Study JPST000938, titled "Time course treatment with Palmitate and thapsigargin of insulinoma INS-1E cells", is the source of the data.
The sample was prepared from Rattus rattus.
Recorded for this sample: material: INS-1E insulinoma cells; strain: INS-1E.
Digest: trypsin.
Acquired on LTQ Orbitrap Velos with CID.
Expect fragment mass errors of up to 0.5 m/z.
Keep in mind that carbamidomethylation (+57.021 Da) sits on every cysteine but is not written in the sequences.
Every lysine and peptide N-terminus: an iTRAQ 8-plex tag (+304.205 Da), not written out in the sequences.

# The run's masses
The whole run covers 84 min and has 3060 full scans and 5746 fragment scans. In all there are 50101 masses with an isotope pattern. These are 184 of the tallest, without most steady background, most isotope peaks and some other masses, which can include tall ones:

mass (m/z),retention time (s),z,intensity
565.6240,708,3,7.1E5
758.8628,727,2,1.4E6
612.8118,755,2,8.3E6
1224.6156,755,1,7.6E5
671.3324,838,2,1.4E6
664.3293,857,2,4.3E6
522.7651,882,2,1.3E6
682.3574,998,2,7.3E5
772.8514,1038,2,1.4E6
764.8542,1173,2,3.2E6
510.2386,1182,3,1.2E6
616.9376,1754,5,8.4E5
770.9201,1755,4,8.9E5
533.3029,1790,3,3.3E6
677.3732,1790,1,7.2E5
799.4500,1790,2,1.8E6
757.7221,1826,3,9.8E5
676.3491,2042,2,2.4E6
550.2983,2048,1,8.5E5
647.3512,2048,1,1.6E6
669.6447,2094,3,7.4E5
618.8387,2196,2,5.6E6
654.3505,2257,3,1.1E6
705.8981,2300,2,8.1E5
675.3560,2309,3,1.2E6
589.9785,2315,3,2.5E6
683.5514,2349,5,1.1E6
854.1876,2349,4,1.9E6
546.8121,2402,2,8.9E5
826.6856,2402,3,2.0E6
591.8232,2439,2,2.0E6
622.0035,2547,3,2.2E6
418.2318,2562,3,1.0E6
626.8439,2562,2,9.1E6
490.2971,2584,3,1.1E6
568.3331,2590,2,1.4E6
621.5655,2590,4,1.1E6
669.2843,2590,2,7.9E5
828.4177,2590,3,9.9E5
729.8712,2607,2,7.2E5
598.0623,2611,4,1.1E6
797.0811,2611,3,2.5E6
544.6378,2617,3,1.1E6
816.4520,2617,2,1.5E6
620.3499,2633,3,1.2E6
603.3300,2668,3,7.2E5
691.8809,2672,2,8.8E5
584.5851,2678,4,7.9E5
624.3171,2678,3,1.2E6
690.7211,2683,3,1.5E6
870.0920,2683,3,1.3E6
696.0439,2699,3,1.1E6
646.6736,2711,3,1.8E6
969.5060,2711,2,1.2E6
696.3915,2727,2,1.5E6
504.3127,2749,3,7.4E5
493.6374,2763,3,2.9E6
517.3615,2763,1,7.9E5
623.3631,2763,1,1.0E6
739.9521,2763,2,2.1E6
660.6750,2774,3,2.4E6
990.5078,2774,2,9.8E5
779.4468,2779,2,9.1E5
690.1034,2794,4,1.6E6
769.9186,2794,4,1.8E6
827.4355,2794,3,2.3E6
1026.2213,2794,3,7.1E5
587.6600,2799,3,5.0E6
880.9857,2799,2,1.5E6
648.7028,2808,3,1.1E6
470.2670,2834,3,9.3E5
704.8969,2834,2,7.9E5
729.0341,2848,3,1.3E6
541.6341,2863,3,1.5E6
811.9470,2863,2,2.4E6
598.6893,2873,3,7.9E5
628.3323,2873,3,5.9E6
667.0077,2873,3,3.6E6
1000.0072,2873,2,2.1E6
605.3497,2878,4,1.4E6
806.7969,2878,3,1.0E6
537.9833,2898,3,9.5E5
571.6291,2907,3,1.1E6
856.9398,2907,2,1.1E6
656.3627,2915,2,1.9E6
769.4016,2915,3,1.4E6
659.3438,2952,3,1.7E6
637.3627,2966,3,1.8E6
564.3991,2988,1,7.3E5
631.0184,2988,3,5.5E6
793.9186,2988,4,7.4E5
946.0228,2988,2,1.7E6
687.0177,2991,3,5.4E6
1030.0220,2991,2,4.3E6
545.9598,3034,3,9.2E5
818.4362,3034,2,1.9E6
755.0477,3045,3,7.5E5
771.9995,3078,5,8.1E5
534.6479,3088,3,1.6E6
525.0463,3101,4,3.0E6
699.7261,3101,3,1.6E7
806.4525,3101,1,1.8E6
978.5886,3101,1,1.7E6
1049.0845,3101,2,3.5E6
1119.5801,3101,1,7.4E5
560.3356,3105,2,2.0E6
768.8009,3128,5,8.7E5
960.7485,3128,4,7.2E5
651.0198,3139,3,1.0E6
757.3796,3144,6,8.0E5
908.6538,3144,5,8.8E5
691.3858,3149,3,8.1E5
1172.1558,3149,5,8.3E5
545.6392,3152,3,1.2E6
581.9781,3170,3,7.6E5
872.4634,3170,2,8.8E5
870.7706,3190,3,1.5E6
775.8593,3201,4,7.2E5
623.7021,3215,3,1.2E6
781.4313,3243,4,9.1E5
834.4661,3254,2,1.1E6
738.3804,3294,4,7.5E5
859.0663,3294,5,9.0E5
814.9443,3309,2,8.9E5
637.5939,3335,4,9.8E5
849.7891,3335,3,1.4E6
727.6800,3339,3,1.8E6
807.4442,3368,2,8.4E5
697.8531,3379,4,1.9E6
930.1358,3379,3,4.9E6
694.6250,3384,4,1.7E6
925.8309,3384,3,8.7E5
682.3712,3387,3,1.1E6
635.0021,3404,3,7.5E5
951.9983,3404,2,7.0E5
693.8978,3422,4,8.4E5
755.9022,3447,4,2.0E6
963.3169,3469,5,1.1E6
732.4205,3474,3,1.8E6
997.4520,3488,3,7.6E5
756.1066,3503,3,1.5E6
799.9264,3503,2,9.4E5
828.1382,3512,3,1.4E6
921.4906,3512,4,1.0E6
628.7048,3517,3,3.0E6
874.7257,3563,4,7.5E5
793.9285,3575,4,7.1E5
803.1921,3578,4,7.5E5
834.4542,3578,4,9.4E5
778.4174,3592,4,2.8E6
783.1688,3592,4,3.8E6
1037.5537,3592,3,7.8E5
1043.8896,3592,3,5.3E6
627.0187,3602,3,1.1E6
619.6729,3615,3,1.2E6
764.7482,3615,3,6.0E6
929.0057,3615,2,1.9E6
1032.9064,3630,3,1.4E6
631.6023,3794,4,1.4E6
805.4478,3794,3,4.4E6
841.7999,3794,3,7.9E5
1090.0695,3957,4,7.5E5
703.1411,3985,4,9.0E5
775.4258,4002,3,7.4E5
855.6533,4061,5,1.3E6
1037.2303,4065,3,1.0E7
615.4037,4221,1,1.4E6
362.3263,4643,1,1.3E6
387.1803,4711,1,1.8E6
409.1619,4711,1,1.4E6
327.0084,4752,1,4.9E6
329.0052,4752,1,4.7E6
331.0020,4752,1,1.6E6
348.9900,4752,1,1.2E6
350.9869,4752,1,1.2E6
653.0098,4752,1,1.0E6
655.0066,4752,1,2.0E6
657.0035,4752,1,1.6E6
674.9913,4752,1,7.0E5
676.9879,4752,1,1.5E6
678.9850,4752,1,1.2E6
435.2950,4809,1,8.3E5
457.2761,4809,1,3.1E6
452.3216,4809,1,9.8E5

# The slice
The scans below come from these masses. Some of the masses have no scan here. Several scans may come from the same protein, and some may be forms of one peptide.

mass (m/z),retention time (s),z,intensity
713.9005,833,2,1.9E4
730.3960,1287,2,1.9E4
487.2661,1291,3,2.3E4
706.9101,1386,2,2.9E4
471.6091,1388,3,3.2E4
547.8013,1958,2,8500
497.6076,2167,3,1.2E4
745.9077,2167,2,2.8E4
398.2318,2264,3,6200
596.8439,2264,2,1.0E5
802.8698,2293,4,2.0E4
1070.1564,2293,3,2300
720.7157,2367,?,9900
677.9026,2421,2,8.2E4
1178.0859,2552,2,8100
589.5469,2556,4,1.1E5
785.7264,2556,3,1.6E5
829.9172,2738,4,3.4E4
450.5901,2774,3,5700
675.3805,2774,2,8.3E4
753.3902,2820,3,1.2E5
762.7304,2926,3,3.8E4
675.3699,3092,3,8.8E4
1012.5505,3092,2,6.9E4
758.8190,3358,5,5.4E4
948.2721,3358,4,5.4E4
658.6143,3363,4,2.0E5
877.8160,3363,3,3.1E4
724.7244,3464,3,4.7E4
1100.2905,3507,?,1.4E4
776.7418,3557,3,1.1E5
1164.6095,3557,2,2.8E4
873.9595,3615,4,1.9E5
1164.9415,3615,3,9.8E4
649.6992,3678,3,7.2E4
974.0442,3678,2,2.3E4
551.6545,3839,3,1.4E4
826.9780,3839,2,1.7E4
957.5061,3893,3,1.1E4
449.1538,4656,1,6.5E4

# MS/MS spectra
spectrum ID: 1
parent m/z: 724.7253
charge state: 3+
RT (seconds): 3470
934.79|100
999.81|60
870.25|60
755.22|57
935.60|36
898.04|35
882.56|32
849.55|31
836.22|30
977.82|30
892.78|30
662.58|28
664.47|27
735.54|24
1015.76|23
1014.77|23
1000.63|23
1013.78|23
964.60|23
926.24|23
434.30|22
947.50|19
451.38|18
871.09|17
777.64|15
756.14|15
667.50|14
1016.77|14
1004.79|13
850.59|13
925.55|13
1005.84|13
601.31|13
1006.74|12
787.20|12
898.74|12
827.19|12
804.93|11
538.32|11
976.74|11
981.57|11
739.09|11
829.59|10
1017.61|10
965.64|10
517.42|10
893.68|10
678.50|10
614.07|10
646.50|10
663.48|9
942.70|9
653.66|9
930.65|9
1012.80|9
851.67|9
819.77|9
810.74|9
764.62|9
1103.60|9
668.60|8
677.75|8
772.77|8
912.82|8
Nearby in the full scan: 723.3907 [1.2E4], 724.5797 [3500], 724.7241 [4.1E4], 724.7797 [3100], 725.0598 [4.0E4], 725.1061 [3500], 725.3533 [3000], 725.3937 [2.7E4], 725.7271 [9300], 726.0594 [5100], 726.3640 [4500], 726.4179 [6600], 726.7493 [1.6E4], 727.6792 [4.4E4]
Matches:
1) ETEAFVARDFTVLVDR | firm, 99%
Protein: Peroxisomal ATPase PEX1 (Pex1, D3ZZB2, Rattus norvegicus)
Explained peaks: 434.30 -> b1, 517.42 -> b2-H2O, 662.58 -> b9++, 664.47 -> b3, 735.54 -> b4, 755.22 -> y13++, 819.77 -> y14++, 836.22 -> b12++, 849.55 -> y7, 850.59 -> y7 isotope, 870.25 -> y15++, 882.56 -> b5, 892.78 -> b13++, 964.60 -> y8, 965.64 -> y8 isotope, 981.57 -> b6, 999.81 -> b15++

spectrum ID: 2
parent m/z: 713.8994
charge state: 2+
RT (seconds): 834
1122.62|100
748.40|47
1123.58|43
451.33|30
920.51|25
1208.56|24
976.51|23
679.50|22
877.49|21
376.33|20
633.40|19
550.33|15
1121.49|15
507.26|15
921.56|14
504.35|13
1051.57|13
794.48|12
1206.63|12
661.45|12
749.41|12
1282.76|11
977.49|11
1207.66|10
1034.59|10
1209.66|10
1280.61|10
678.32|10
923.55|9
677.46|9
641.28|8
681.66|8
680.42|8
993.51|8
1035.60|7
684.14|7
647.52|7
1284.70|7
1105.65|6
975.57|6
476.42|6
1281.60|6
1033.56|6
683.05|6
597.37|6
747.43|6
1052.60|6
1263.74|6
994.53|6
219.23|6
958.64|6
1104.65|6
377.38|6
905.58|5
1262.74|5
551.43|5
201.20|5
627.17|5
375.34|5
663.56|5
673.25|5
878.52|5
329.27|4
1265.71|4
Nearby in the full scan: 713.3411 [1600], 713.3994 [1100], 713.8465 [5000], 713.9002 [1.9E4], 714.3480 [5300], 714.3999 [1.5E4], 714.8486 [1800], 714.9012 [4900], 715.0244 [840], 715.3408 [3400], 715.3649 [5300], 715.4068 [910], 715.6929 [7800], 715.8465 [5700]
Matches:
1) AQEDEVK | firm, 99%
Protein: Sec1 family domain-containing protein 1 (Scfd1, Q62991, Rattus norvegicus)
Explained peaks: 376.33 -> b1, 377.38 -> b1 isotope, 451.33 -> y1, 476.42 -> a2, 504.35 -> b2, 550.33 -> y2, 551.43 -> y2 isotope, 633.40 -> b3, 661.45 -> y3-H2O, 679.50 -> y3, 680.42 -> y3 isotope, 748.40 -> b4, 749.41 -> b4 isotope, 794.48 -> y4, 877.49 -> b5, 878.52 -> b5 isotope, 905.58 -> y5-H2O, 923.55 -> y5, 958.64 -> b6-H2O, 976.51 -> b6, 977.49 -> b6 isotope, 1033.56 -> y6-H2O, 1034.59 -> y6-NH3, 1035.60 -> y6-NH3 isotope, 1051.57 -> y6, 1052.60 -> y6 isotope

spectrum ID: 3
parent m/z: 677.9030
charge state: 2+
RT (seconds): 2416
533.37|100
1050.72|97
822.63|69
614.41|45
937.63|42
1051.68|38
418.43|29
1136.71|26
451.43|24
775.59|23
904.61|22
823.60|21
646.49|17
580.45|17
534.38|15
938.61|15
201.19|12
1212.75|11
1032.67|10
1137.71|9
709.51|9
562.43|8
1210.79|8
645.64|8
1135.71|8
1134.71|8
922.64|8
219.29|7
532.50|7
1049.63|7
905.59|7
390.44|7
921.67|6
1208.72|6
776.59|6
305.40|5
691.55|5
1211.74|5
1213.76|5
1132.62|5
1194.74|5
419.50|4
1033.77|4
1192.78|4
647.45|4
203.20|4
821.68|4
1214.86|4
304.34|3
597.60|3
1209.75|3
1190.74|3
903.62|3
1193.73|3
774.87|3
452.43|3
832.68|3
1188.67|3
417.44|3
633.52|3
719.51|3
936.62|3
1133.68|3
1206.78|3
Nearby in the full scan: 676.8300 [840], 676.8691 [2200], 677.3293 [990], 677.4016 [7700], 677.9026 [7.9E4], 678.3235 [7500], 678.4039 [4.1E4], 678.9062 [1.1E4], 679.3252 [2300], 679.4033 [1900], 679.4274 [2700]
Matches: unidentified

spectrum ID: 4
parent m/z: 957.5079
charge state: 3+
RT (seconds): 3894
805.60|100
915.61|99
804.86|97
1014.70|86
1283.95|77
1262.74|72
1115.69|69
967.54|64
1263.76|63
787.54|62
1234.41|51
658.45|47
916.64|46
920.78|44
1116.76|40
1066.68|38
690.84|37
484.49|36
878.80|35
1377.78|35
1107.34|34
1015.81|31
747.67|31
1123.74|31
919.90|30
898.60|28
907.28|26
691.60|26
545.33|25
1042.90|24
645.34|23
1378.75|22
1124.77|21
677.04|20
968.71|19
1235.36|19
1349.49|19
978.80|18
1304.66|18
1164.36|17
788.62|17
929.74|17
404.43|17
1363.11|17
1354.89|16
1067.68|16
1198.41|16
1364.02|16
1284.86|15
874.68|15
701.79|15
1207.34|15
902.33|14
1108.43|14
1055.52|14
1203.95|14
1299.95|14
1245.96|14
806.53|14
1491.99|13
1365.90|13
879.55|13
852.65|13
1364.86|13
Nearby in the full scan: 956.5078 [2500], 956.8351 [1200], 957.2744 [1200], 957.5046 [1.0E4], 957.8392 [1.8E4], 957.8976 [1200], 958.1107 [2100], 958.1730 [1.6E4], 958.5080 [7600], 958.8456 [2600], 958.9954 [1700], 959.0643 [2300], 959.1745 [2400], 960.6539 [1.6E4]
Matches:
1) VYREDVGPCLDFTVQELSALVR | firm, 99%
Protein: Guanine nucleotide exchange factor for Rab-3A (Rab3il1, Q99NH3, Rattus norvegicus)
Explained peaks: 404.43 -> b1, 484.49 -> b5++, 545.33 -> y5, 658.45 -> y6, 690.84 -> b9++, 747.67 -> b10++, 787.54 -> y7, 788.62 -> y7 isotope, 804.86 -> b11++, 852.65 -> b4, 874.68 -> y15++, 878.80 -> b12++, 898.60 -> y8-NH3, 915.61 -> y8, 916.64 -> y8 isotope, 967.54 -> b5, 968.71 -> b5 isotope, 978.80 -> b14++, 1014.70 -> y9, 1015.81 -> y9 isotope, 1042.90 -> b15++, 1066.68 -> b6, 1067.68 -> b6 isotope, 1107.34 -> b16++, 1115.69 -> y10, 1116.76 -> y10 isotope, 1123.74 -> b7, 1124.77 -> b7 isotope, 1207.34 -> b18++, 1234.41 -> y21++, 1262.74 -> y11, 1263.76 -> y11 isotope, 1377.78 -> y12, 1378.75 -> y12 isotope

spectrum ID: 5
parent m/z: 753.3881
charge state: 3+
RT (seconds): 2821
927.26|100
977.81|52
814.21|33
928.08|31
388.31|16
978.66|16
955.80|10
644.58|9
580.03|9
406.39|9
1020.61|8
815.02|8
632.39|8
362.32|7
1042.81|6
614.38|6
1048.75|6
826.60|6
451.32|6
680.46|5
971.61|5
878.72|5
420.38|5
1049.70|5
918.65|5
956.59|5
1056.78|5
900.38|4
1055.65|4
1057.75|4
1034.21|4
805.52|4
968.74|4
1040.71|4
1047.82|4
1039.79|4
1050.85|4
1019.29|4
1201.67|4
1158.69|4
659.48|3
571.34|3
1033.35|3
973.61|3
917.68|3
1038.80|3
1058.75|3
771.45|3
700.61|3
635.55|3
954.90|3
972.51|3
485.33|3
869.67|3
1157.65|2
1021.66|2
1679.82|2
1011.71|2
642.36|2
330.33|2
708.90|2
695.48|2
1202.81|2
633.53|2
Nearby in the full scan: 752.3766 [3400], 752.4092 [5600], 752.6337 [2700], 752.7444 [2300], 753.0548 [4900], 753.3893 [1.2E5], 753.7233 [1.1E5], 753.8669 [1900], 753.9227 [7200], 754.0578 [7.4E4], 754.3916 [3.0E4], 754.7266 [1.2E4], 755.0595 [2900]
Matches:
1) TPEPLEEGLAEEAGRAER | firm, 99%
Protein: Capping protein regulator and myosin 1 linker 1 (Carmil1, A0A8I6A2B1, Rattus norvegicus)
Explained peaks: 406.39 -> b1, 485.33 -> b2-H2O, 580.03 -> y11++, 614.38 -> b3-H2O, 632.39 -> b3, 633.53 -> b3 isotope, 642.36 -> y6-NH3, 644.58 -> y12++, 659.48 -> y6, 708.90 -> y13++, 771.45 -> y7-NH3, 814.21 -> y15++, 878.72 -> y16++, 917.68 -> y8, 927.26 -> y17++, 971.61 -> b6, 972.51 -> b6 isotope, 977.81 -> b16++, 1042.81 -> b17++, 1157.65 -> b8, 1158.69 -> y11

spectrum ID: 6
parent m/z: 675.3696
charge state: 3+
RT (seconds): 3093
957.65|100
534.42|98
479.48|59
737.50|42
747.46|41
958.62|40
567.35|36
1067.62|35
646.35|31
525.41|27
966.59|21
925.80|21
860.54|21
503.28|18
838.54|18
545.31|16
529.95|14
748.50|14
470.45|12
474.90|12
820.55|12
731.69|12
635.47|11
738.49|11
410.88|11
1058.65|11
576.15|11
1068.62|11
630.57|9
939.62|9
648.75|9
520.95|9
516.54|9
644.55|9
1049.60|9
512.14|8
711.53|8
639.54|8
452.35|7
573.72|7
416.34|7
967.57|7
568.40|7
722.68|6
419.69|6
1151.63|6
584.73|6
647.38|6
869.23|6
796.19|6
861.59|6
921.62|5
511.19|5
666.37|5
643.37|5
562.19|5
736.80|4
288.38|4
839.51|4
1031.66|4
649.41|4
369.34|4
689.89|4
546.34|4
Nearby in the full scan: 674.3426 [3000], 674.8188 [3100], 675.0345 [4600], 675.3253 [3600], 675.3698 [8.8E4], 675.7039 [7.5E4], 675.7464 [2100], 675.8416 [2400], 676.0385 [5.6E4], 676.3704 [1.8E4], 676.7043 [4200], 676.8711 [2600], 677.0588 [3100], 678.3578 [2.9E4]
Matches:
1) FDVATQTPLTTEQLR | firm, 99%
Protein: Alanine--tRNA ligase, mitochondrial (Aars2, D3ZX08, Rattus norvegicus)
Explained peaks: 288.38 -> y2, 416.34 -> y3, 452.35 -> b1, 470.45 -> y8-H2O++, 479.48 -> y8++, 520.95 -> y9-H2O++, 525.41 -> b7-H2O++, 529.95 -> y9++, 534.42 -> b7++, 545.31 -> y4, 546.34 -> y4 isotope, 567.35 -> b2, 568.40 -> b2 isotope, 630.57 -> b9-H2O++, 635.47 -> y11-H2O++, 639.54 -> b9++, 644.55 -> y11++, 646.35 -> y5, 647.38 -> y5 isotope, 666.37 -> b3, 689.89 -> b10++, 731.69 -> b11-H2O++, 737.50 -> b4, 738.49 -> b4 isotope, 747.46 -> y6, 748.50 -> y6 isotope, 820.55 -> b5-H2O, 838.54 -> b5, 839.51 -> b5 isotope, 860.54 -> y7, 861.59 -> y7 isotope, 869.23 -> b13++, 925.80 -> b14++, 939.62 -> y8-H2O, 957.65 -> y8, 958.62 -> y8 isotope, 966.59 -> b6, 967.57 -> b6 isotope, 1049.60 -> b7-H2O, 1058.65 -> y9, 1067.62 -> b7, 1068.62 -> b7 isotope

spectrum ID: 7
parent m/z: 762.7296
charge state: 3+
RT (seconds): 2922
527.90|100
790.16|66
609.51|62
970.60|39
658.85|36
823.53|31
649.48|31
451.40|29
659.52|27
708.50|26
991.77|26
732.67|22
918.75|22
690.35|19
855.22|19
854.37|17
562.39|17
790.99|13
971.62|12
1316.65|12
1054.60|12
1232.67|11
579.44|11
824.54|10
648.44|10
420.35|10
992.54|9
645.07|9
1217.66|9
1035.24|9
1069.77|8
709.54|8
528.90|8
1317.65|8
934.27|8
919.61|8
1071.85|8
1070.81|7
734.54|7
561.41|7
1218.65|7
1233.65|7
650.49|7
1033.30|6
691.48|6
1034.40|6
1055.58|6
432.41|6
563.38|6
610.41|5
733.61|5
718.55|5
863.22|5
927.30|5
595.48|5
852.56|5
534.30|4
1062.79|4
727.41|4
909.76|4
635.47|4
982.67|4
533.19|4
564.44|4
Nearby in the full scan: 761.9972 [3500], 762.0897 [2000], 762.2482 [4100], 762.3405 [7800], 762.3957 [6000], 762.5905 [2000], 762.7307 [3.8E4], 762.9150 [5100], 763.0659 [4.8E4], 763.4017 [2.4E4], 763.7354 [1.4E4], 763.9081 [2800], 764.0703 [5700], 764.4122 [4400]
Matches: no reliable match

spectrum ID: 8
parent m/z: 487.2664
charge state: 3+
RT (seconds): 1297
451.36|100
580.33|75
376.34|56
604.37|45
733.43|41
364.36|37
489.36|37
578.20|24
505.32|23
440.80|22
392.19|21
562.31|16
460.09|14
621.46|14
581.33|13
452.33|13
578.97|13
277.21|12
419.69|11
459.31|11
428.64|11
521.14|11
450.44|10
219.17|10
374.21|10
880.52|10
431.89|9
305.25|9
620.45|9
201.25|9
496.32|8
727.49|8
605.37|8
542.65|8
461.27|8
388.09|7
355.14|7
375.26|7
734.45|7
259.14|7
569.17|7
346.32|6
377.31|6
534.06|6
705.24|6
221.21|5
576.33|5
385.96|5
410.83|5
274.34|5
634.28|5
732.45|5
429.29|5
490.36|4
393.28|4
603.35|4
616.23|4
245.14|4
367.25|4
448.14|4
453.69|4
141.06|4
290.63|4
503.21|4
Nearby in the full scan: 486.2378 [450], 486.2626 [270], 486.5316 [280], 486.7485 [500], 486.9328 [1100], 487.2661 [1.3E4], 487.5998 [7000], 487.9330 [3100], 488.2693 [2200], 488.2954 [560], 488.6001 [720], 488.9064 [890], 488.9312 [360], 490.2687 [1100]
Matches:
1) ALDEM[Oxidation]EK | firm, 99%
Protein: Paraspeckle component 1 (Pspc1, Q4KLH4, Rattus norvegicus)
Explained peaks: 364.36 -> y3++, 367.25 -> b4++, 376.34 -> b1, 377.31 -> b1 isotope, 428.64 -> y4++, 431.89 -> b5-H2O++, 440.80 -> b5++, 451.36 -> y1, 452.33 -> y1 isotope, 489.36 -> b2, 490.36 -> b2 isotope, 496.32 -> b6-H2O++, 505.32 -> b6++, 562.31 -> y2-H2O, 576.33 -> a3, 580.33 -> y2, 581.33 -> y2 isotope, 604.37 -> b3, 605.37 -> b3 isotope, 727.49 -> y3, 733.43 -> b4, 734.45 -> b4 isotope, 880.52 -> b5

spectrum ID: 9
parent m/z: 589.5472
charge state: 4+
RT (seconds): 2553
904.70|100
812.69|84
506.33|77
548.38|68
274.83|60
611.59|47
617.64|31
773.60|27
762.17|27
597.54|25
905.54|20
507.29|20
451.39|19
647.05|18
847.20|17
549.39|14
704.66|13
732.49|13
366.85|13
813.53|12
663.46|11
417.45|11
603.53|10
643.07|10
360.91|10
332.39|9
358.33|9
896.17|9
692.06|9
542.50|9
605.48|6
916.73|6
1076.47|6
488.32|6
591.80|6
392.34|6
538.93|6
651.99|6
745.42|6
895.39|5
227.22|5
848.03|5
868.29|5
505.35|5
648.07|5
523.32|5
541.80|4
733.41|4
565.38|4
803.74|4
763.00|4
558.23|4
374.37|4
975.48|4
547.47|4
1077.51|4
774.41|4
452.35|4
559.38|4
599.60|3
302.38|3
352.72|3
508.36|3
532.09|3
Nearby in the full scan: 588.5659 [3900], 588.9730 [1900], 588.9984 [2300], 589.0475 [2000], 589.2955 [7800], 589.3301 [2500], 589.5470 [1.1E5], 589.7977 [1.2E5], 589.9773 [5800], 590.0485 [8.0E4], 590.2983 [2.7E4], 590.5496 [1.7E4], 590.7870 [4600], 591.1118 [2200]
Matches:
1) SNPETDDYRYFDPK | firm, 99%
Protein: Sec1 family domain-containing protein 1 (Scfd1, Q62991, Rattus norvegicus)
Explained peaks: 274.83 -> y2++, 332.39 -> y3++, 366.85 -> b4++, 392.34 -> b1, 417.45 -> b5++, 451.39 -> y1, 452.35 -> y1 isotope, 488.32 -> b2-H2O, 506.33 -> b2, 507.29 -> b2 isotope, 523.32 -> b7-H2O++, 548.38 -> y2, 549.39 -> y2 isotope, 565.38 -> y6++, 603.53 -> b3, 617.64 -> y12+++, 647.05 -> y7++, 663.46 -> y3, 692.06 -> b9++, 704.66 -> y8++, 732.49 -> b4, 733.41 -> b4 isotope, 762.17 -> y9++, 773.60 -> b10++, 812.69 -> y10++, 847.20 -> b11++, 904.70 -> b12++

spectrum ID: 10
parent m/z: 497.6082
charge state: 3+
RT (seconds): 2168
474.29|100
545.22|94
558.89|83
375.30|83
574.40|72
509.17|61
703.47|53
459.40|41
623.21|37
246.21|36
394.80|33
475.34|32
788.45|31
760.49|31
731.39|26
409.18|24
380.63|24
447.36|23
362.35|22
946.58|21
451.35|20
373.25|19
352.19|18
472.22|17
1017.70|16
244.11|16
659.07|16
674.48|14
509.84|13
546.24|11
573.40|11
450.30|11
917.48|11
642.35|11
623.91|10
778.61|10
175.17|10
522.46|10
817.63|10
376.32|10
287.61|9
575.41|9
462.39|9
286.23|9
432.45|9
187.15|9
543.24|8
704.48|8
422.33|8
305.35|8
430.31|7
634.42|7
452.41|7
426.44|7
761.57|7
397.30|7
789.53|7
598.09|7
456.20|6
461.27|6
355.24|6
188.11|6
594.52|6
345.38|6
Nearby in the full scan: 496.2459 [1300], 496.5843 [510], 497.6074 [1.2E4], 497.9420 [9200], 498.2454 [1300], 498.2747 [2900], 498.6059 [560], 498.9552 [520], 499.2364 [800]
Matches:
1) GLVEGGEAVEAR | firm, 99%
Protein: Cingulin (Cgn, A0ABK0LBY8, Rattus norvegicus)
Explained peaks: 175.17 -> y1, 246.21 -> y2, 362.35 -> b1, 375.30 -> y3, 376.32 -> y3 isotope, 394.80 -> y8++, 409.18 -> b6++, 447.36 -> a2, 450.30 -> y9-H2O++, 456.20 -> y4-H2O, 459.40 -> y9++, 474.29 -> y4, 509.17 -> b8++ or y10++, 545.22 -> y5, 546.24 -> y5 isotope, 558.89 -> b9++, 574.40 -> b3, 575.41 -> b3 isotope, 623.21 -> b10++, 659.07 -> b11++, 674.48 -> y6, 703.47 -> b4, 704.48 -> b4 isotope, 731.39 -> y7, 760.49 -> b5, 761.57 -> b5 isotope, 788.45 -> y8, 789.53 -> y8 isotope, 817.63 -> b6, 917.48 -> y9, 946.58 -> b7, 1017.70 -> b8

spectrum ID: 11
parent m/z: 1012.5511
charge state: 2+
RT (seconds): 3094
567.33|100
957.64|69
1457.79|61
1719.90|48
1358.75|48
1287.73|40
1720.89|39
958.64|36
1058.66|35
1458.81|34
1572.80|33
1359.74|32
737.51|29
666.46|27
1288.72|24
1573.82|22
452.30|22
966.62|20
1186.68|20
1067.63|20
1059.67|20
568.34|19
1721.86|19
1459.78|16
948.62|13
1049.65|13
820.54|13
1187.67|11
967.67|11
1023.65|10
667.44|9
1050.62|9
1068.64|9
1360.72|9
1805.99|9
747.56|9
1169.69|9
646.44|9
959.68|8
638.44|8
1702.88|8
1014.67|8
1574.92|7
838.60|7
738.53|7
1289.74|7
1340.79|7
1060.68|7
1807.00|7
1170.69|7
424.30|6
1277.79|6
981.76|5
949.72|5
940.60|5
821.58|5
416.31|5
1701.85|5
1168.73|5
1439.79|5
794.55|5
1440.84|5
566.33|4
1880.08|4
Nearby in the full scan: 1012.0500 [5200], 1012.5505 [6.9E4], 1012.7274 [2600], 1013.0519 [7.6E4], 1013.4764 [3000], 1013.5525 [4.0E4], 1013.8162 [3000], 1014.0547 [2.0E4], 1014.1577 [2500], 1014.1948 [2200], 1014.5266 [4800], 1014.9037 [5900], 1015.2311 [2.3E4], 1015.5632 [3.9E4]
The same neutral mass as scan 6, in a different charge state and at about the same time. Recurring here: scan 6's b5, b6, b7, y3, y5, y6, y8 and y9.
Matches:
1) FDVATQTPLTTEQLR | firm, 99%
Protein: Alanine--tRNA ligase, mitochondrial (Aars2, D3ZX08, Rattus norvegicus)
Explained peaks: 416.31 -> y3, 424.30 -> a1, 452.30 -> b1, 567.33 -> b2, 568.34 -> b2 isotope, 638.44 -> a3, 646.44 -> y5, 666.46 -> b3, 667.44 -> b3 isotope, 737.51 -> b4, 738.53 -> b4 isotope, 747.56 -> y6, 820.54 -> b5-H2O, 821.58 -> b5-H2O isotope, 838.60 -> b5, 940.60 -> y8-NH3, 948.62 -> b6-H2O, 949.72 -> b6-H2O isotope, 957.64 -> y8, 958.64 -> y8 isotope, 966.62 -> b6, 967.67 -> b6 isotope, 1049.65 -> b7-H2O, 1058.66 -> y9, 1059.67 -> y9 isotope, 1067.63 -> b7, 1068.64 -> b7 isotope, 1168.73 -> y10-H2O, 1169.69 -> y10-NH3, 1170.69 -> y10-NH3 isotope, 1186.68 -> y10, 1187.67 -> y10 isotope, 1277.79 -> b9, 1287.73 -> y11, 1288.72 -> y11 isotope, 1340.79 -> y12-H2O, 1358.75 -> y12, 1359.74 -> y12 isotope, 1439.79 -> y13-H2O, 1457.79 -> y13, 1458.81 -> y13 isotope, 1572.80 -> y14, 1573.82 -> y14 isotope, 1719.90 -> b13-NH3, 1720.89 -> b13-NH3 isotope

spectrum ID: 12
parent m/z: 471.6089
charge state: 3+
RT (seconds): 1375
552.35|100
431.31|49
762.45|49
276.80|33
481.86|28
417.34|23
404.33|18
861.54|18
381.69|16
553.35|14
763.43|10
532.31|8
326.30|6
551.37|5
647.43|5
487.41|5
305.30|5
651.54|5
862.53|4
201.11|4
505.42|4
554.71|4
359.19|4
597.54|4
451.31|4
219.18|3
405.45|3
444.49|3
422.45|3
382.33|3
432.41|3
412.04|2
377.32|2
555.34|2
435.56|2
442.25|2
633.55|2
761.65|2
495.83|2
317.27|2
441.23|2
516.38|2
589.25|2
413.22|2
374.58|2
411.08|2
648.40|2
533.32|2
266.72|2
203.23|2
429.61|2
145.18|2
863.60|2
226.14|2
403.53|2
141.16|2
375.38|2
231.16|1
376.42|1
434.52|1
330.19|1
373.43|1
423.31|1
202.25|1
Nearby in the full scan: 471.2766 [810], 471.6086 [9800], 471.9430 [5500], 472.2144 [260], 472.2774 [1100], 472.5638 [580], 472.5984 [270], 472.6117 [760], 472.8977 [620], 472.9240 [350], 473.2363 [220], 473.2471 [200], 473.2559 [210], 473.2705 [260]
Matches:
1) VQDDVTK | firm, 99%
Protein: CCA tRNA nucleotidyltransferase 1, mitochondrial (Trnt1, Q4VBH2, Rattus norvegicus)
Explained peaks: 276.80 -> y2++, 326.30 -> y3++, 381.69 -> b4++, 404.33 -> b1, 405.45 -> b1 isotope, 431.31 -> b5++, 451.31 -> y1, 481.86 -> b6++, 505.42 -> y6++, 532.31 -> b2, 533.32 -> b2 isotope, 552.35 -> y2, 553.35 -> y2 isotope, 633.55 -> y3-H2O, 647.43 -> b3, 648.40 -> b3 isotope, 651.54 -> y3, 762.45 -> b4, 763.43 -> b4 isotope, 861.54 -> b5, 862.53 -> b5 isotope

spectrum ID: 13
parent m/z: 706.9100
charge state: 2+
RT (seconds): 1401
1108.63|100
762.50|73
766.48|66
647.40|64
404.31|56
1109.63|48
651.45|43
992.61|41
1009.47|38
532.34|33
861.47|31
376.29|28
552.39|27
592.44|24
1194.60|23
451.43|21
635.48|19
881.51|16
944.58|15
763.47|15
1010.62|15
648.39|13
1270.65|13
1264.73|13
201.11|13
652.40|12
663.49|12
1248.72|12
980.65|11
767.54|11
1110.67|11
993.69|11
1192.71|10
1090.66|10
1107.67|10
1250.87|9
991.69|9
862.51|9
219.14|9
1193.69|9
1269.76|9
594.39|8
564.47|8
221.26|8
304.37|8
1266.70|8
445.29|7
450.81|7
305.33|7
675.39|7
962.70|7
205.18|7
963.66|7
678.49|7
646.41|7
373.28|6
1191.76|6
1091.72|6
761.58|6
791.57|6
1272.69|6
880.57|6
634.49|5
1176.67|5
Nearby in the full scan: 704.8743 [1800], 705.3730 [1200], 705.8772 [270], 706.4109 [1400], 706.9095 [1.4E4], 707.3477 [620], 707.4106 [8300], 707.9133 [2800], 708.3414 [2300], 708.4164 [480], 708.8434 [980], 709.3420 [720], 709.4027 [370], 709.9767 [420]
The same neutral mass as scan 12, at another charge and at about the same time. The peaks in common include that scan's b1, b2, b3, b4, b5, y1, y2 and y3.
Matches:
1) VQDDVTK | firm, 99%
Protein: CCA tRNA nucleotidyltransferase 1, mitochondrial (Trnt1, Q4VBH2, Rattus norvegicus)
Explained peaks: 376.29 -> a1, 404.31 -> b1, 451.43 -> y1, 532.34 -> b2, 552.39 -> y2, 634.49 -> y3-NH3, 647.40 -> b3, 648.39 -> b3 isotope, 651.45 -> y3, 652.40 -> y3 isotope, 762.50 -> b4, 763.47 -> b4 isotope, 766.48 -> y4, 767.54 -> y4 isotope, 861.47 -> b5, 862.51 -> b5 isotope, 881.51 -> y5, 944.58 -> b6-H2O, 962.70 -> b6, 1009.47 -> y6, 1010.62 -> y6 isotope

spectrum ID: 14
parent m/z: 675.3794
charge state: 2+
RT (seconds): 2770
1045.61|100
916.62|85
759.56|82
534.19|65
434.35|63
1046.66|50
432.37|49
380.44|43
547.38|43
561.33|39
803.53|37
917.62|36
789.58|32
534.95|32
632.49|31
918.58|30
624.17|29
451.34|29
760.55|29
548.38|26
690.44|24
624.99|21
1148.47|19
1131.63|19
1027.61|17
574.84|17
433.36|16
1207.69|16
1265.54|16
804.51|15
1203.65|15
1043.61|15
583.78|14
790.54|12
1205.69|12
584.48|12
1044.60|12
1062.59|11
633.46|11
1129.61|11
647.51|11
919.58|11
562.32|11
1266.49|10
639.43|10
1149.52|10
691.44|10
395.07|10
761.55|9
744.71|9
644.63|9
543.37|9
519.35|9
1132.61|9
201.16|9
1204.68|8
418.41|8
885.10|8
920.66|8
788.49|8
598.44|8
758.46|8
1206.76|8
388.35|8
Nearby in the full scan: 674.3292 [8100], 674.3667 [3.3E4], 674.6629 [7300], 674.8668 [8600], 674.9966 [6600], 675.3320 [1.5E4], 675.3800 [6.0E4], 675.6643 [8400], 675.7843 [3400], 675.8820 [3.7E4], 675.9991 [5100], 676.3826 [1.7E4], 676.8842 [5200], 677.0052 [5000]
Matches:
1) ELLEESGLR | firm, 99%
Protein: Oxidized purine nucleoside triphosphate hydrolase (Nudt1, P53369, Rattus norvegicus)
Explained peaks: 432.37 -> y4, 433.36 -> y4 isotope, 434.35 -> b1, 519.35 -> a2, 543.37 -> y5-H2O, 547.38 -> b2, 561.33 -> y5, 562.32 -> y5 isotope, 632.49 -> a3, 690.44 -> y6, 691.44 -> y6 isotope, 789.58 -> b4, 790.54 -> b4 isotope, 803.53 -> y7, 804.51 -> y7 isotope, 916.62 -> y8, 917.62 -> y8 isotope, 1062.59 -> b7

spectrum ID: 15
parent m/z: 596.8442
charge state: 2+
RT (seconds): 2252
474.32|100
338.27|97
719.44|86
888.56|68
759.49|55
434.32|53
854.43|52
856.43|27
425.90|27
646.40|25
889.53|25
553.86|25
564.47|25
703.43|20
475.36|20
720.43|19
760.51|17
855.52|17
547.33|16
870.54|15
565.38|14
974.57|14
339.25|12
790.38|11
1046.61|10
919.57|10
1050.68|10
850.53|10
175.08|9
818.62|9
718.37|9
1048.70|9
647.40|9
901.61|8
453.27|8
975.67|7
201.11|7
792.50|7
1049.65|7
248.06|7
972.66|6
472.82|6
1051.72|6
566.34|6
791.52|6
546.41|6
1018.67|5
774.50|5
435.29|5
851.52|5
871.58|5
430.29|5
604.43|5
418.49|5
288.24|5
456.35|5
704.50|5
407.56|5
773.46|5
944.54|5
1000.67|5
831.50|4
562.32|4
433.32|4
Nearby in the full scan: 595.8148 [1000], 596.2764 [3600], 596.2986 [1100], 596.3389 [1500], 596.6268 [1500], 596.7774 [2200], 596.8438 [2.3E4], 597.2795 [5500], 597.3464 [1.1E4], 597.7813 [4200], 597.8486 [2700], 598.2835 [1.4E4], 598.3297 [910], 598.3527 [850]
Matches:
1) ELGDVTVR | firm, 99%
Protein: Roundabout guidance receptor 2 (Robo2, A0ABK0LCL0, Rattus norvegicus)
Explained peaks: 175.08 -> y1, 434.32 -> b1, 435.29 -> b1 isotope, 456.35 -> y4-H2O, 474.32 -> y4, 475.36 -> y4 isotope, 547.33 -> b2, 604.43 -> b3, 646.40 -> y6, 647.40 -> y6 isotope, 719.44 -> b4, 720.43 -> b4 isotope, 759.49 -> y7, 760.51 -> y7 isotope, 818.62 -> b5, 901.61 -> b6-H2O, 919.57 -> b6, 1000.67 -> b7-H2O, 1018.67 -> b7

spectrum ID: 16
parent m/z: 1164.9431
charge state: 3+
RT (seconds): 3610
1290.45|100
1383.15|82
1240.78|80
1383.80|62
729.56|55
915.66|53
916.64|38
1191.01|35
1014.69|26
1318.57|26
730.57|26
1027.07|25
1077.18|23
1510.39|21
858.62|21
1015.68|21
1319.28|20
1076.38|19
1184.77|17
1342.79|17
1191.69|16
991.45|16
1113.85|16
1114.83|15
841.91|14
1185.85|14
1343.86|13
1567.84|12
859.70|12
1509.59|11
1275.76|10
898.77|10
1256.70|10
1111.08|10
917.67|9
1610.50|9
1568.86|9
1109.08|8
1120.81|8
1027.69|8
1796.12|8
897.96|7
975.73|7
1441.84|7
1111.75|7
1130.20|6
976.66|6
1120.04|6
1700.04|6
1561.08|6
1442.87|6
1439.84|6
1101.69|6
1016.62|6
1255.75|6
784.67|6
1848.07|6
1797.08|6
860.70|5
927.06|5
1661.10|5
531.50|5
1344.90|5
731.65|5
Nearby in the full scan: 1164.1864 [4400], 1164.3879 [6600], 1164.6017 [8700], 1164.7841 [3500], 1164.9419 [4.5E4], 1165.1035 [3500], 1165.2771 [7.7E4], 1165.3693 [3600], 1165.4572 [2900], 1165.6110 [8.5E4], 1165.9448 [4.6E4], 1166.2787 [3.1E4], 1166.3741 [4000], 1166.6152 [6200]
Matches:
1) ILTVEDHYYEGGIGEAVSAAVVGEPGVTVTR | firm, 99%
Protein: a variant or close relative of Transketolase (Tkt, P50137, Rattus norvegicus)
Explained peaks: 531.50 -> b2, 729.56 -> y7, 730.57 -> y7 isotope, 731.65 -> b4, 784.67 -> b10++, 841.91 -> b12++ or y18-NH3++, 858.62 -> y8, 859.70 -> y8 isotope, 860.70 -> b5, 915.66 -> y9, 916.64 -> y9 isotope, 975.73 -> b6, 991.45 -> b15++, 1014.69 -> y10, 1015.68 -> y10 isotope, 1076.38 -> b17++, 1113.85 -> y11, 1184.77 -> y12, 1185.85 -> y12 isotope, 1191.01 -> b20++ or y24++, 1255.75 -> y13, 1275.76 -> b8, 1318.57 -> b23++, 1342.79 -> y14, 1343.86 -> y14 isotope, 1383.15 -> b24++, 1441.84 -> y15, 1442.87 -> y15 isotope, 1509.59 -> b27++, 1567.84 -> b10, 1568.86 -> b10 isotope

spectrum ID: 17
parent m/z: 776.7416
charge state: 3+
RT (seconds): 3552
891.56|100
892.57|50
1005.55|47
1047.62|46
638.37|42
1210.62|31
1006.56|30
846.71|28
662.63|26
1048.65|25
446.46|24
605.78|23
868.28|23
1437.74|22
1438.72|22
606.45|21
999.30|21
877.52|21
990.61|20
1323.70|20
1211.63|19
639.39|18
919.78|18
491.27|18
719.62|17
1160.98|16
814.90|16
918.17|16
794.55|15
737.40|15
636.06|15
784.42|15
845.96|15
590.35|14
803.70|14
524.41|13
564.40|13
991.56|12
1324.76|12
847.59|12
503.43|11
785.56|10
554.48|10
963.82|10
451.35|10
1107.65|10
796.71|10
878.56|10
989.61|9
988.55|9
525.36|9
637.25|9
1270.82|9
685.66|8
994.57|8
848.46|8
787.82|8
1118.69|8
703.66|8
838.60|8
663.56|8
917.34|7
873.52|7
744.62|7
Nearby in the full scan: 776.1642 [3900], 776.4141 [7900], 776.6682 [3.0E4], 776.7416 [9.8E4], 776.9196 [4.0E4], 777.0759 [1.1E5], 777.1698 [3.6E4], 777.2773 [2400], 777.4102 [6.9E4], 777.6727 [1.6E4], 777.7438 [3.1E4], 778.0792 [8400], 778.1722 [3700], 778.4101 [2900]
Matches:
1) DGLTGELGYLNPGVFTQSR | firm, 99%
Protein: Vitamin K-dependent gamma-carboxylase (Ggcx, O88496, Rattus norvegicus)
Explained peaks: 446.46 -> y8++, 491.27 -> y4, 503.43 -> y9++, 590.35 -> b3, 605.78 -> b9++, 638.37 -> y5, 639.39 -> y5 isotope, 662.63 -> b10++, 719.62 -> b11++, 737.40 -> y6, 794.55 -> y7, 796.71 -> b13++, 845.96 -> b14++, 873.52 -> y8-H2O, 877.52 -> b6, 878.56 -> b6 isotope, 891.56 -> y8, 892.57 -> y8 isotope, 919.78 -> b15++, 988.55 -> y9-NH3, 990.61 -> b7, 991.56 -> b7 isotope, 1005.55 -> y9, 1006.56 -> y9 isotope, 1047.62 -> b8, 1048.65 -> b8 isotope, 1118.69 -> y10, 1210.62 -> b9, 1211.63 -> b9 isotope, 1323.70 -> b10, 1324.76 -> b10 isotope, 1437.74 -> b11, 1438.72 -> b11 isotope

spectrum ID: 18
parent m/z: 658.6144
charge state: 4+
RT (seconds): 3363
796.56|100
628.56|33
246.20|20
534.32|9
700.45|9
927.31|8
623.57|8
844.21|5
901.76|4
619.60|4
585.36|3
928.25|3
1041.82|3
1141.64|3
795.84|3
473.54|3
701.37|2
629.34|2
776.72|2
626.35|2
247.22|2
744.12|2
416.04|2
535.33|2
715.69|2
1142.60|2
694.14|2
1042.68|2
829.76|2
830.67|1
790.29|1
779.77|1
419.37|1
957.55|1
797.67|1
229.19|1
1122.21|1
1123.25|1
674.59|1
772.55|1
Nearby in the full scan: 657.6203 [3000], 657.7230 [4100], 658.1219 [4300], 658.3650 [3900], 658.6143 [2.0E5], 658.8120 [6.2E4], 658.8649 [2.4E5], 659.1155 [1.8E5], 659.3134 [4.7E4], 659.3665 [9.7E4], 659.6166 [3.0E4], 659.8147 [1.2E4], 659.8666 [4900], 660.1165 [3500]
Matches:
1) NDLLTRLDALGAEDRLTVDAR | firm, 99%
Protein: ADP-sugar pyrophosphatase (Nudt5, Q6AY63, Rattus norvegicus)
Explained peaks: 246.20 -> y2, 473.54 -> y8++, 534.32 -> b2, 535.33 -> b2 isotope, 623.57 -> b8++, 700.45 -> y19+++, 796.56 -> b19+++, 844.21 -> b13++, 901.76 -> b14++

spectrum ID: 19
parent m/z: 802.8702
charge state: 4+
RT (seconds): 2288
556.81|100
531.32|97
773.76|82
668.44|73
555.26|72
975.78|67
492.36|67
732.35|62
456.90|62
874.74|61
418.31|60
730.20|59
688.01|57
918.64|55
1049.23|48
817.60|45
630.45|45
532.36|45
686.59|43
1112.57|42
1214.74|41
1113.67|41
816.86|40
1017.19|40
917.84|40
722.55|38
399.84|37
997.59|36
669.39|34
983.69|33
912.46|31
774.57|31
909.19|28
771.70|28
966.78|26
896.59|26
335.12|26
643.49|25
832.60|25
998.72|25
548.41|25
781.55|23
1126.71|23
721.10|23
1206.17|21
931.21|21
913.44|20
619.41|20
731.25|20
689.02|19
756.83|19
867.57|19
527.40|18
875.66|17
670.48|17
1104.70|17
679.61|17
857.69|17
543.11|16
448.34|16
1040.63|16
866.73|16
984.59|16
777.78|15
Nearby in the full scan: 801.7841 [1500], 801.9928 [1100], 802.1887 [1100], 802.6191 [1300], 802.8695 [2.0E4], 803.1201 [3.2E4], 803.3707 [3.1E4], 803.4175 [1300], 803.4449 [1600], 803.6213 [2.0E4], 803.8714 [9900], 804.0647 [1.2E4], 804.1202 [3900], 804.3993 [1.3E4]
Matches:
1) LHNENAEM[Oxidation]DSDSSSSGTETDLHGSLRV | firm, 99%
Protein: Ubiquitin-conjugating enzyme E2 Z (Ube2z, Q3B7D1, Rattus norvegicus)
Explained peaks: 335.12 -> b3++ or y6++, 399.84 -> b4++, 418.31 -> b1, 456.90 -> b5++, 492.36 -> b6++, 527.40 -> a2, 531.32 -> y5, 532.36 -> y5 isotope, 556.81 -> b7++, 630.45 -> b8++, 668.44 -> y6, 686.59 -> y13++, 688.01 -> b9++, 730.20 -> y14++, 773.76 -> y15++, 781.55 -> y7, 816.86 -> y16++, 832.60 -> b12++, 874.74 -> y17++, 896.59 -> y8, 912.46 -> b5, 913.44 -> b5 isotope, 917.84 -> y18++, 931.21 -> y26+++, 975.78 -> y19++, 997.59 -> y9, 998.72 -> y9 isotope, 1049.23 -> y20++, 1104.70 -> y21-H2O++, 1112.57 -> b7, 1126.71 -> y10, 1206.17 -> y23++, 1214.74 -> b20++

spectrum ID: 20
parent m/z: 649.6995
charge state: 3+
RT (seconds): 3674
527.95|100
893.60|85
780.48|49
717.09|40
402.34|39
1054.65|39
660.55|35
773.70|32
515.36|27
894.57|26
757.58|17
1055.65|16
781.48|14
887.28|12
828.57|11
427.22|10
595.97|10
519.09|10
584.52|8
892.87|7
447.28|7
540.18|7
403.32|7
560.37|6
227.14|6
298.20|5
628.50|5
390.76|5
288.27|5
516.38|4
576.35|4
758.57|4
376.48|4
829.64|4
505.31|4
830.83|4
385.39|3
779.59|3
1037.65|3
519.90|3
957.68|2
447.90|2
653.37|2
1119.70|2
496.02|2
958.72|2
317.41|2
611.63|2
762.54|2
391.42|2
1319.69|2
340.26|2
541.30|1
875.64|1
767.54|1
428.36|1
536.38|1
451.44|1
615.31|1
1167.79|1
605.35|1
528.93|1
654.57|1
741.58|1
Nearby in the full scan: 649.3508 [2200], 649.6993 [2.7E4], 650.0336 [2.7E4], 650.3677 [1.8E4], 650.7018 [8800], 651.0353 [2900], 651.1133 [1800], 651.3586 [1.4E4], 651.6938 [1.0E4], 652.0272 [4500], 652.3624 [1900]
Matches:
1) AEAGFLPEAELLNLR | firm, 99%
Protein: Transketolase (Tkt, P50137, Rattus norvegicus)
Explained peaks: 288.27 -> y2, 376.48 -> b1, 390.76 -> b5++, 402.34 -> y3, 403.32 -> y3 isotope, 447.28 -> b6++, 505.31 -> b2, 515.36 -> y4, 516.38 -> y4 isotope, 519.09 -> y9-H2O++, 527.95 -> y9++, 560.37 -> b8++, 576.35 -> b3, 584.52 -> y10++, 595.97 -> b9++, 628.50 -> y5, 660.55 -> b10++, 717.09 -> b11++, 757.58 -> y6, 758.57 -> y6 isotope, 773.70 -> b12++, 780.48 -> b5, 781.48 -> b5 isotope, 828.57 -> y7, 829.64 -> y7 isotope, 887.28 -> b14++, 893.60 -> b6, 894.57 -> b6 isotope, 957.68 -> y8, 958.72 -> y8 isotope, 1037.65 -> y9-NH3, 1054.65 -> y9, 1055.65 -> y9 isotope, 1119.70 -> b8

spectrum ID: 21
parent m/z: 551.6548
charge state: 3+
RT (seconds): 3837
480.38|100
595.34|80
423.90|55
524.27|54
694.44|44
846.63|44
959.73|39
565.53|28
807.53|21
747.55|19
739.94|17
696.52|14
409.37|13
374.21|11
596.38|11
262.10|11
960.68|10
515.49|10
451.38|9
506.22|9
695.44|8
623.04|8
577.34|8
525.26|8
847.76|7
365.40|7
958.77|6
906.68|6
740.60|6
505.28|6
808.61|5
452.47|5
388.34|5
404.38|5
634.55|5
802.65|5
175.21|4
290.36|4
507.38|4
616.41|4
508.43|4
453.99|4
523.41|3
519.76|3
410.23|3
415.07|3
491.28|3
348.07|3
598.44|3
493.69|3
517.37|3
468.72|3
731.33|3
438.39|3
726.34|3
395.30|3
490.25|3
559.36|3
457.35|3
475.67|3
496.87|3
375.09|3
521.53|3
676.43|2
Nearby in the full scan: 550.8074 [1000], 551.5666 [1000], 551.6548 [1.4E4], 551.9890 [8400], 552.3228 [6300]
Matches:
1) VETLVLVADFSR | firm, 99%
Protein: Inactive hydroxysteroid dehydrogenase-like protein 1 (Hsdl1, Q4V8B7, Rattus norvegicus)
Explained peaks: 175.21 -> y1, 262.10 -> y2, 409.37 -> y3, 410.23 -> y3 isotope, 423.90 -> b5++, 453.99 -> y8++, 480.38 -> b6++, 506.22 -> y4-H2O, 515.49 -> b2-H2O, 524.27 -> y4, 525.26 -> y4 isotope, 565.53 -> b8++, 577.34 -> y5-H2O, 595.34 -> y5, 596.38 -> y5 isotope, 623.04 -> b9++, 634.55 -> b3, 676.43 -> y6-H2O, 694.44 -> y6, 695.44 -> y6 isotope, 696.52 -> b10++, 739.94 -> b11++, 747.55 -> b4, 807.53 -> y7, 808.61 -> y7 isotope, 846.63 -> b5, 847.76 -> b5 isotope, 906.68 -> y8, 959.73 -> b6, 960.68 -> b6 isotope

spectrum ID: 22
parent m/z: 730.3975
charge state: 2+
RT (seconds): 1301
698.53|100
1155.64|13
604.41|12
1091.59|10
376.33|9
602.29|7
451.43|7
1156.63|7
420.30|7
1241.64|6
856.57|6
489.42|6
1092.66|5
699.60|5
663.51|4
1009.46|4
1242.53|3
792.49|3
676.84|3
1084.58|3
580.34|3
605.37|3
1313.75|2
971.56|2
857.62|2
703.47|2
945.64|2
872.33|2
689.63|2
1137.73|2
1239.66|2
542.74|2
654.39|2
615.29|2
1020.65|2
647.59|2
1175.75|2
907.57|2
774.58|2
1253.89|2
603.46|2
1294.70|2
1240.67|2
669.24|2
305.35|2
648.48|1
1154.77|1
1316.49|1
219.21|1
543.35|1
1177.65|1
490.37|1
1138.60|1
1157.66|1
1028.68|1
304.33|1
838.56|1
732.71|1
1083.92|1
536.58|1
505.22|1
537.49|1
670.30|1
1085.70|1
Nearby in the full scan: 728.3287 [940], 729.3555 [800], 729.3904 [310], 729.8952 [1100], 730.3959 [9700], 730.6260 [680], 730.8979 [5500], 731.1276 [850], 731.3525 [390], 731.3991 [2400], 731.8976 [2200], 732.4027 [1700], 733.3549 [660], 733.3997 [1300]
Same neutral mass as scan 8, at another charge and at about the same time. Recurring here: scan 8's b1, b2, b3, y1 and y2.
Matches:
1) ALDEM[Oxidation]EK | firm, 98%
Protein: Paraspeckle component 1 (Pspc1, Q4KLH4, Rattus norvegicus)
Explained peaks: 376.33 -> b1, 451.43 -> y1, 489.42 -> b2, 490.37 -> b2 isotope, 580.34 -> y2, 604.41 -> b3, 605.37 -> b3 isotope, 856.57 -> y4, 857.62 -> y4 isotope, 971.56 -> y5, 1009.46 -> b6, 1084.58 -> y6, 1085.70 -> y6 isotope

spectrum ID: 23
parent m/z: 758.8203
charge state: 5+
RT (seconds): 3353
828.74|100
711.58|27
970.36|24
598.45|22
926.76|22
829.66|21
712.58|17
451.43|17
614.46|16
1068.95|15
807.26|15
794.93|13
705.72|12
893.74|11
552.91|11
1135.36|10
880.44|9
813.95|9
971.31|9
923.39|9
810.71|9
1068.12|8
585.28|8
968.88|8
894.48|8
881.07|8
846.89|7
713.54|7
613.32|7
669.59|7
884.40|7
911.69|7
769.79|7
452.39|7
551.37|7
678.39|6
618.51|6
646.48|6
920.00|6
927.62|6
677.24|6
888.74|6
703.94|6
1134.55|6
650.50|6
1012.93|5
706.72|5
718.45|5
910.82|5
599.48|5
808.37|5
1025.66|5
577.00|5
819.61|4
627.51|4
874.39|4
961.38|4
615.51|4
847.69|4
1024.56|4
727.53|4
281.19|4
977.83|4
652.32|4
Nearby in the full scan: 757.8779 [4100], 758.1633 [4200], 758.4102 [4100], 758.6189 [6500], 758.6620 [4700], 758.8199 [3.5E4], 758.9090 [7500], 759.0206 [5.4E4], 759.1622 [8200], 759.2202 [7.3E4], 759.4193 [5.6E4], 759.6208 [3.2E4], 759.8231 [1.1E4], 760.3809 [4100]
Matches:
1) M[Oxidation]VVASDKDGQPVTAEDLGVTGALTVLM[Oxidation]K | firm, 99%
Protein: Monofunctional C1-tetrahydrofolate synthase, mitochondrial (Mthfd1l, B2GUZ3, Rattus norvegicus)
Explained peaks: 451.43 -> y1, 551.37 -> b2, 577.00 -> y8++, 598.45 -> y2, 599.48 -> y2 isotope, 627.51 -> y9++, 650.50 -> b3, 705.72 -> y11++, 711.58 -> y3, 810.71 -> y4, 828.74 -> b10++, 911.69 -> y5, 926.76 -> b12++, 970.36 -> y16++, 1068.12 -> y18++ or b15-H2O++

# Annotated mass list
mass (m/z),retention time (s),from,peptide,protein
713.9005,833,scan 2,AQEDEVK,Scfd1
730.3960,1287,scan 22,ALDEM[Oxidation]EK,Pspc1
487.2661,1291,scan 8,ALDEM[Oxidation]EK,Pspc1
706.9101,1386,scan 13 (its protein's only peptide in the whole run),VQDDVTK,Trnt1 (rests on one peptide)
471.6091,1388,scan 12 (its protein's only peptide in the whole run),VQDDVTK,Trnt1 (rests on one peptide)
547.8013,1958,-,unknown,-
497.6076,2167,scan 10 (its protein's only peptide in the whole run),GLVEGGEAVEAR,Cgn (rests on one peptide)
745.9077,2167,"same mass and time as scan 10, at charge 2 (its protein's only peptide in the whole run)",GLVEGGEAVEAR,Cgn (rests on one peptide)
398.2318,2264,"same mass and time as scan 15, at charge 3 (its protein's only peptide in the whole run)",ELGDVTVR,Robo2 (rests on one peptide)
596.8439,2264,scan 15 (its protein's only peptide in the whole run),ELGDVTVR,Robo2 (rests on one peptide)
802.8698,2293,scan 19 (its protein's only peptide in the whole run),LHNENAEM[Oxidation]DSDSSSSGTETDLHGSLRV,Ube2z (rests on one peptide)
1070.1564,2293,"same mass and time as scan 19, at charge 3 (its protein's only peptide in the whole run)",LHNENAEM[Oxidation]DSDSSSSGTETDLHGSLRV,Ube2z (rests on one peptide)
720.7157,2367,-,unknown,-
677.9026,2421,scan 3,unknown,-
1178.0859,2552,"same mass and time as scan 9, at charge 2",SNPETDDYRYFDPK,Scfd1
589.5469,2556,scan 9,SNPETDDYRYFDPK,Scfd1
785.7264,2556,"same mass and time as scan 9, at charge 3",SNPETDDYRYFDPK,Scfd1
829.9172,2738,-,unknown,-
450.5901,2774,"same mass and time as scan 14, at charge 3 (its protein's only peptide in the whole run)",ELLEESGLR,Nudt1 (rests on one peptide)
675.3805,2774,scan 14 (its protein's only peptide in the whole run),ELLEESGLR,Nudt1 (rests on one peptide)
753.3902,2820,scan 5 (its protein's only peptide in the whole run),TPEPLEEGLAEEAGRAER,Carmil1 (rests on one peptide)
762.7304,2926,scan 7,unknown,-
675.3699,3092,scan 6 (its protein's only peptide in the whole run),FDVATQTPLTTEQLR,Aars2 (rests on one peptide)
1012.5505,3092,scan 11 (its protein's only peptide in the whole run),FDVATQTPLTTEQLR,Aars2 (rests on one peptide)
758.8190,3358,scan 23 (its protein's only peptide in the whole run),M[Oxidation]VVASDKDGQPVTAEDLGVTGALTVLM[Oxidation]K,Mthfd1l (rests on one peptide)
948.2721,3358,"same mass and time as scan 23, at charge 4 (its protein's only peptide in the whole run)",M[Oxidation]VVASDKDGQPVTAEDLGVTGALTVLM[Oxidation]K,Mthfd1l (rests on one peptide)
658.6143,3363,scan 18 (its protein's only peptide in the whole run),NDLLTRLDALGAEDRLTVDAR,Nudt5 (rests on one peptide)
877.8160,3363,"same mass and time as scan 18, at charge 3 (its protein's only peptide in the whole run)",NDLLTRLDALGAEDRLTVDAR,Nudt5 (rests on one peptide)
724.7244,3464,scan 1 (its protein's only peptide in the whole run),ETEAFVARDFTVLVDR,Pex1 (rests on one peptide)
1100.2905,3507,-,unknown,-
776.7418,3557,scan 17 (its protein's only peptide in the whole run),DGLTGELGYLNPGVFTQSR,Ggcx (rests on one peptide)
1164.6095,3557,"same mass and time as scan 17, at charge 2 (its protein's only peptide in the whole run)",DGLTGELGYLNPGVFTQSR,Ggcx (rests on one peptide)
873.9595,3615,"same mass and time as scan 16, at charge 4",ILTVEDHYYEGGIGEAVSAAVVGEPGVTVTR,a variant or close relative of Tkt
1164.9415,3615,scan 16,ILTVEDHYYEGGIGEAVSAAVVGEPGVTVTR,a variant or close relative of Tkt
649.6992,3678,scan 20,AEAGFLPEAELLNLR,Tkt
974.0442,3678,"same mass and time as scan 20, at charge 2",AEAGFLPEAELLNLR,Tkt
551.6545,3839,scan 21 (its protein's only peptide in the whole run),VETLVLVADFSR,Hsdl1 (rests on one peptide)
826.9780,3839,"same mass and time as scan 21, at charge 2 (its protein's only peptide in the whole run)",VETLVLVADFSR,Hsdl1 (rests on one peptide)
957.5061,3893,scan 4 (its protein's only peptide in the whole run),VYREDVGPCLDFTVQELSALVR,Rab3il1 (rests on one peptide)
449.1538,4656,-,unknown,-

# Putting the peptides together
- Scans 2 and 9: 2 peptides of Sec1 family domain-containing protein 1 (Scfd1, Q62991, Rattus norvegicus). These scans cover residues 345-351 and 554-567 of its 637 residues.
- Scans 16 and 20: 2 peptides of Transketolase (Tkt, P50137, Rattus norvegicus) or of its close relatives.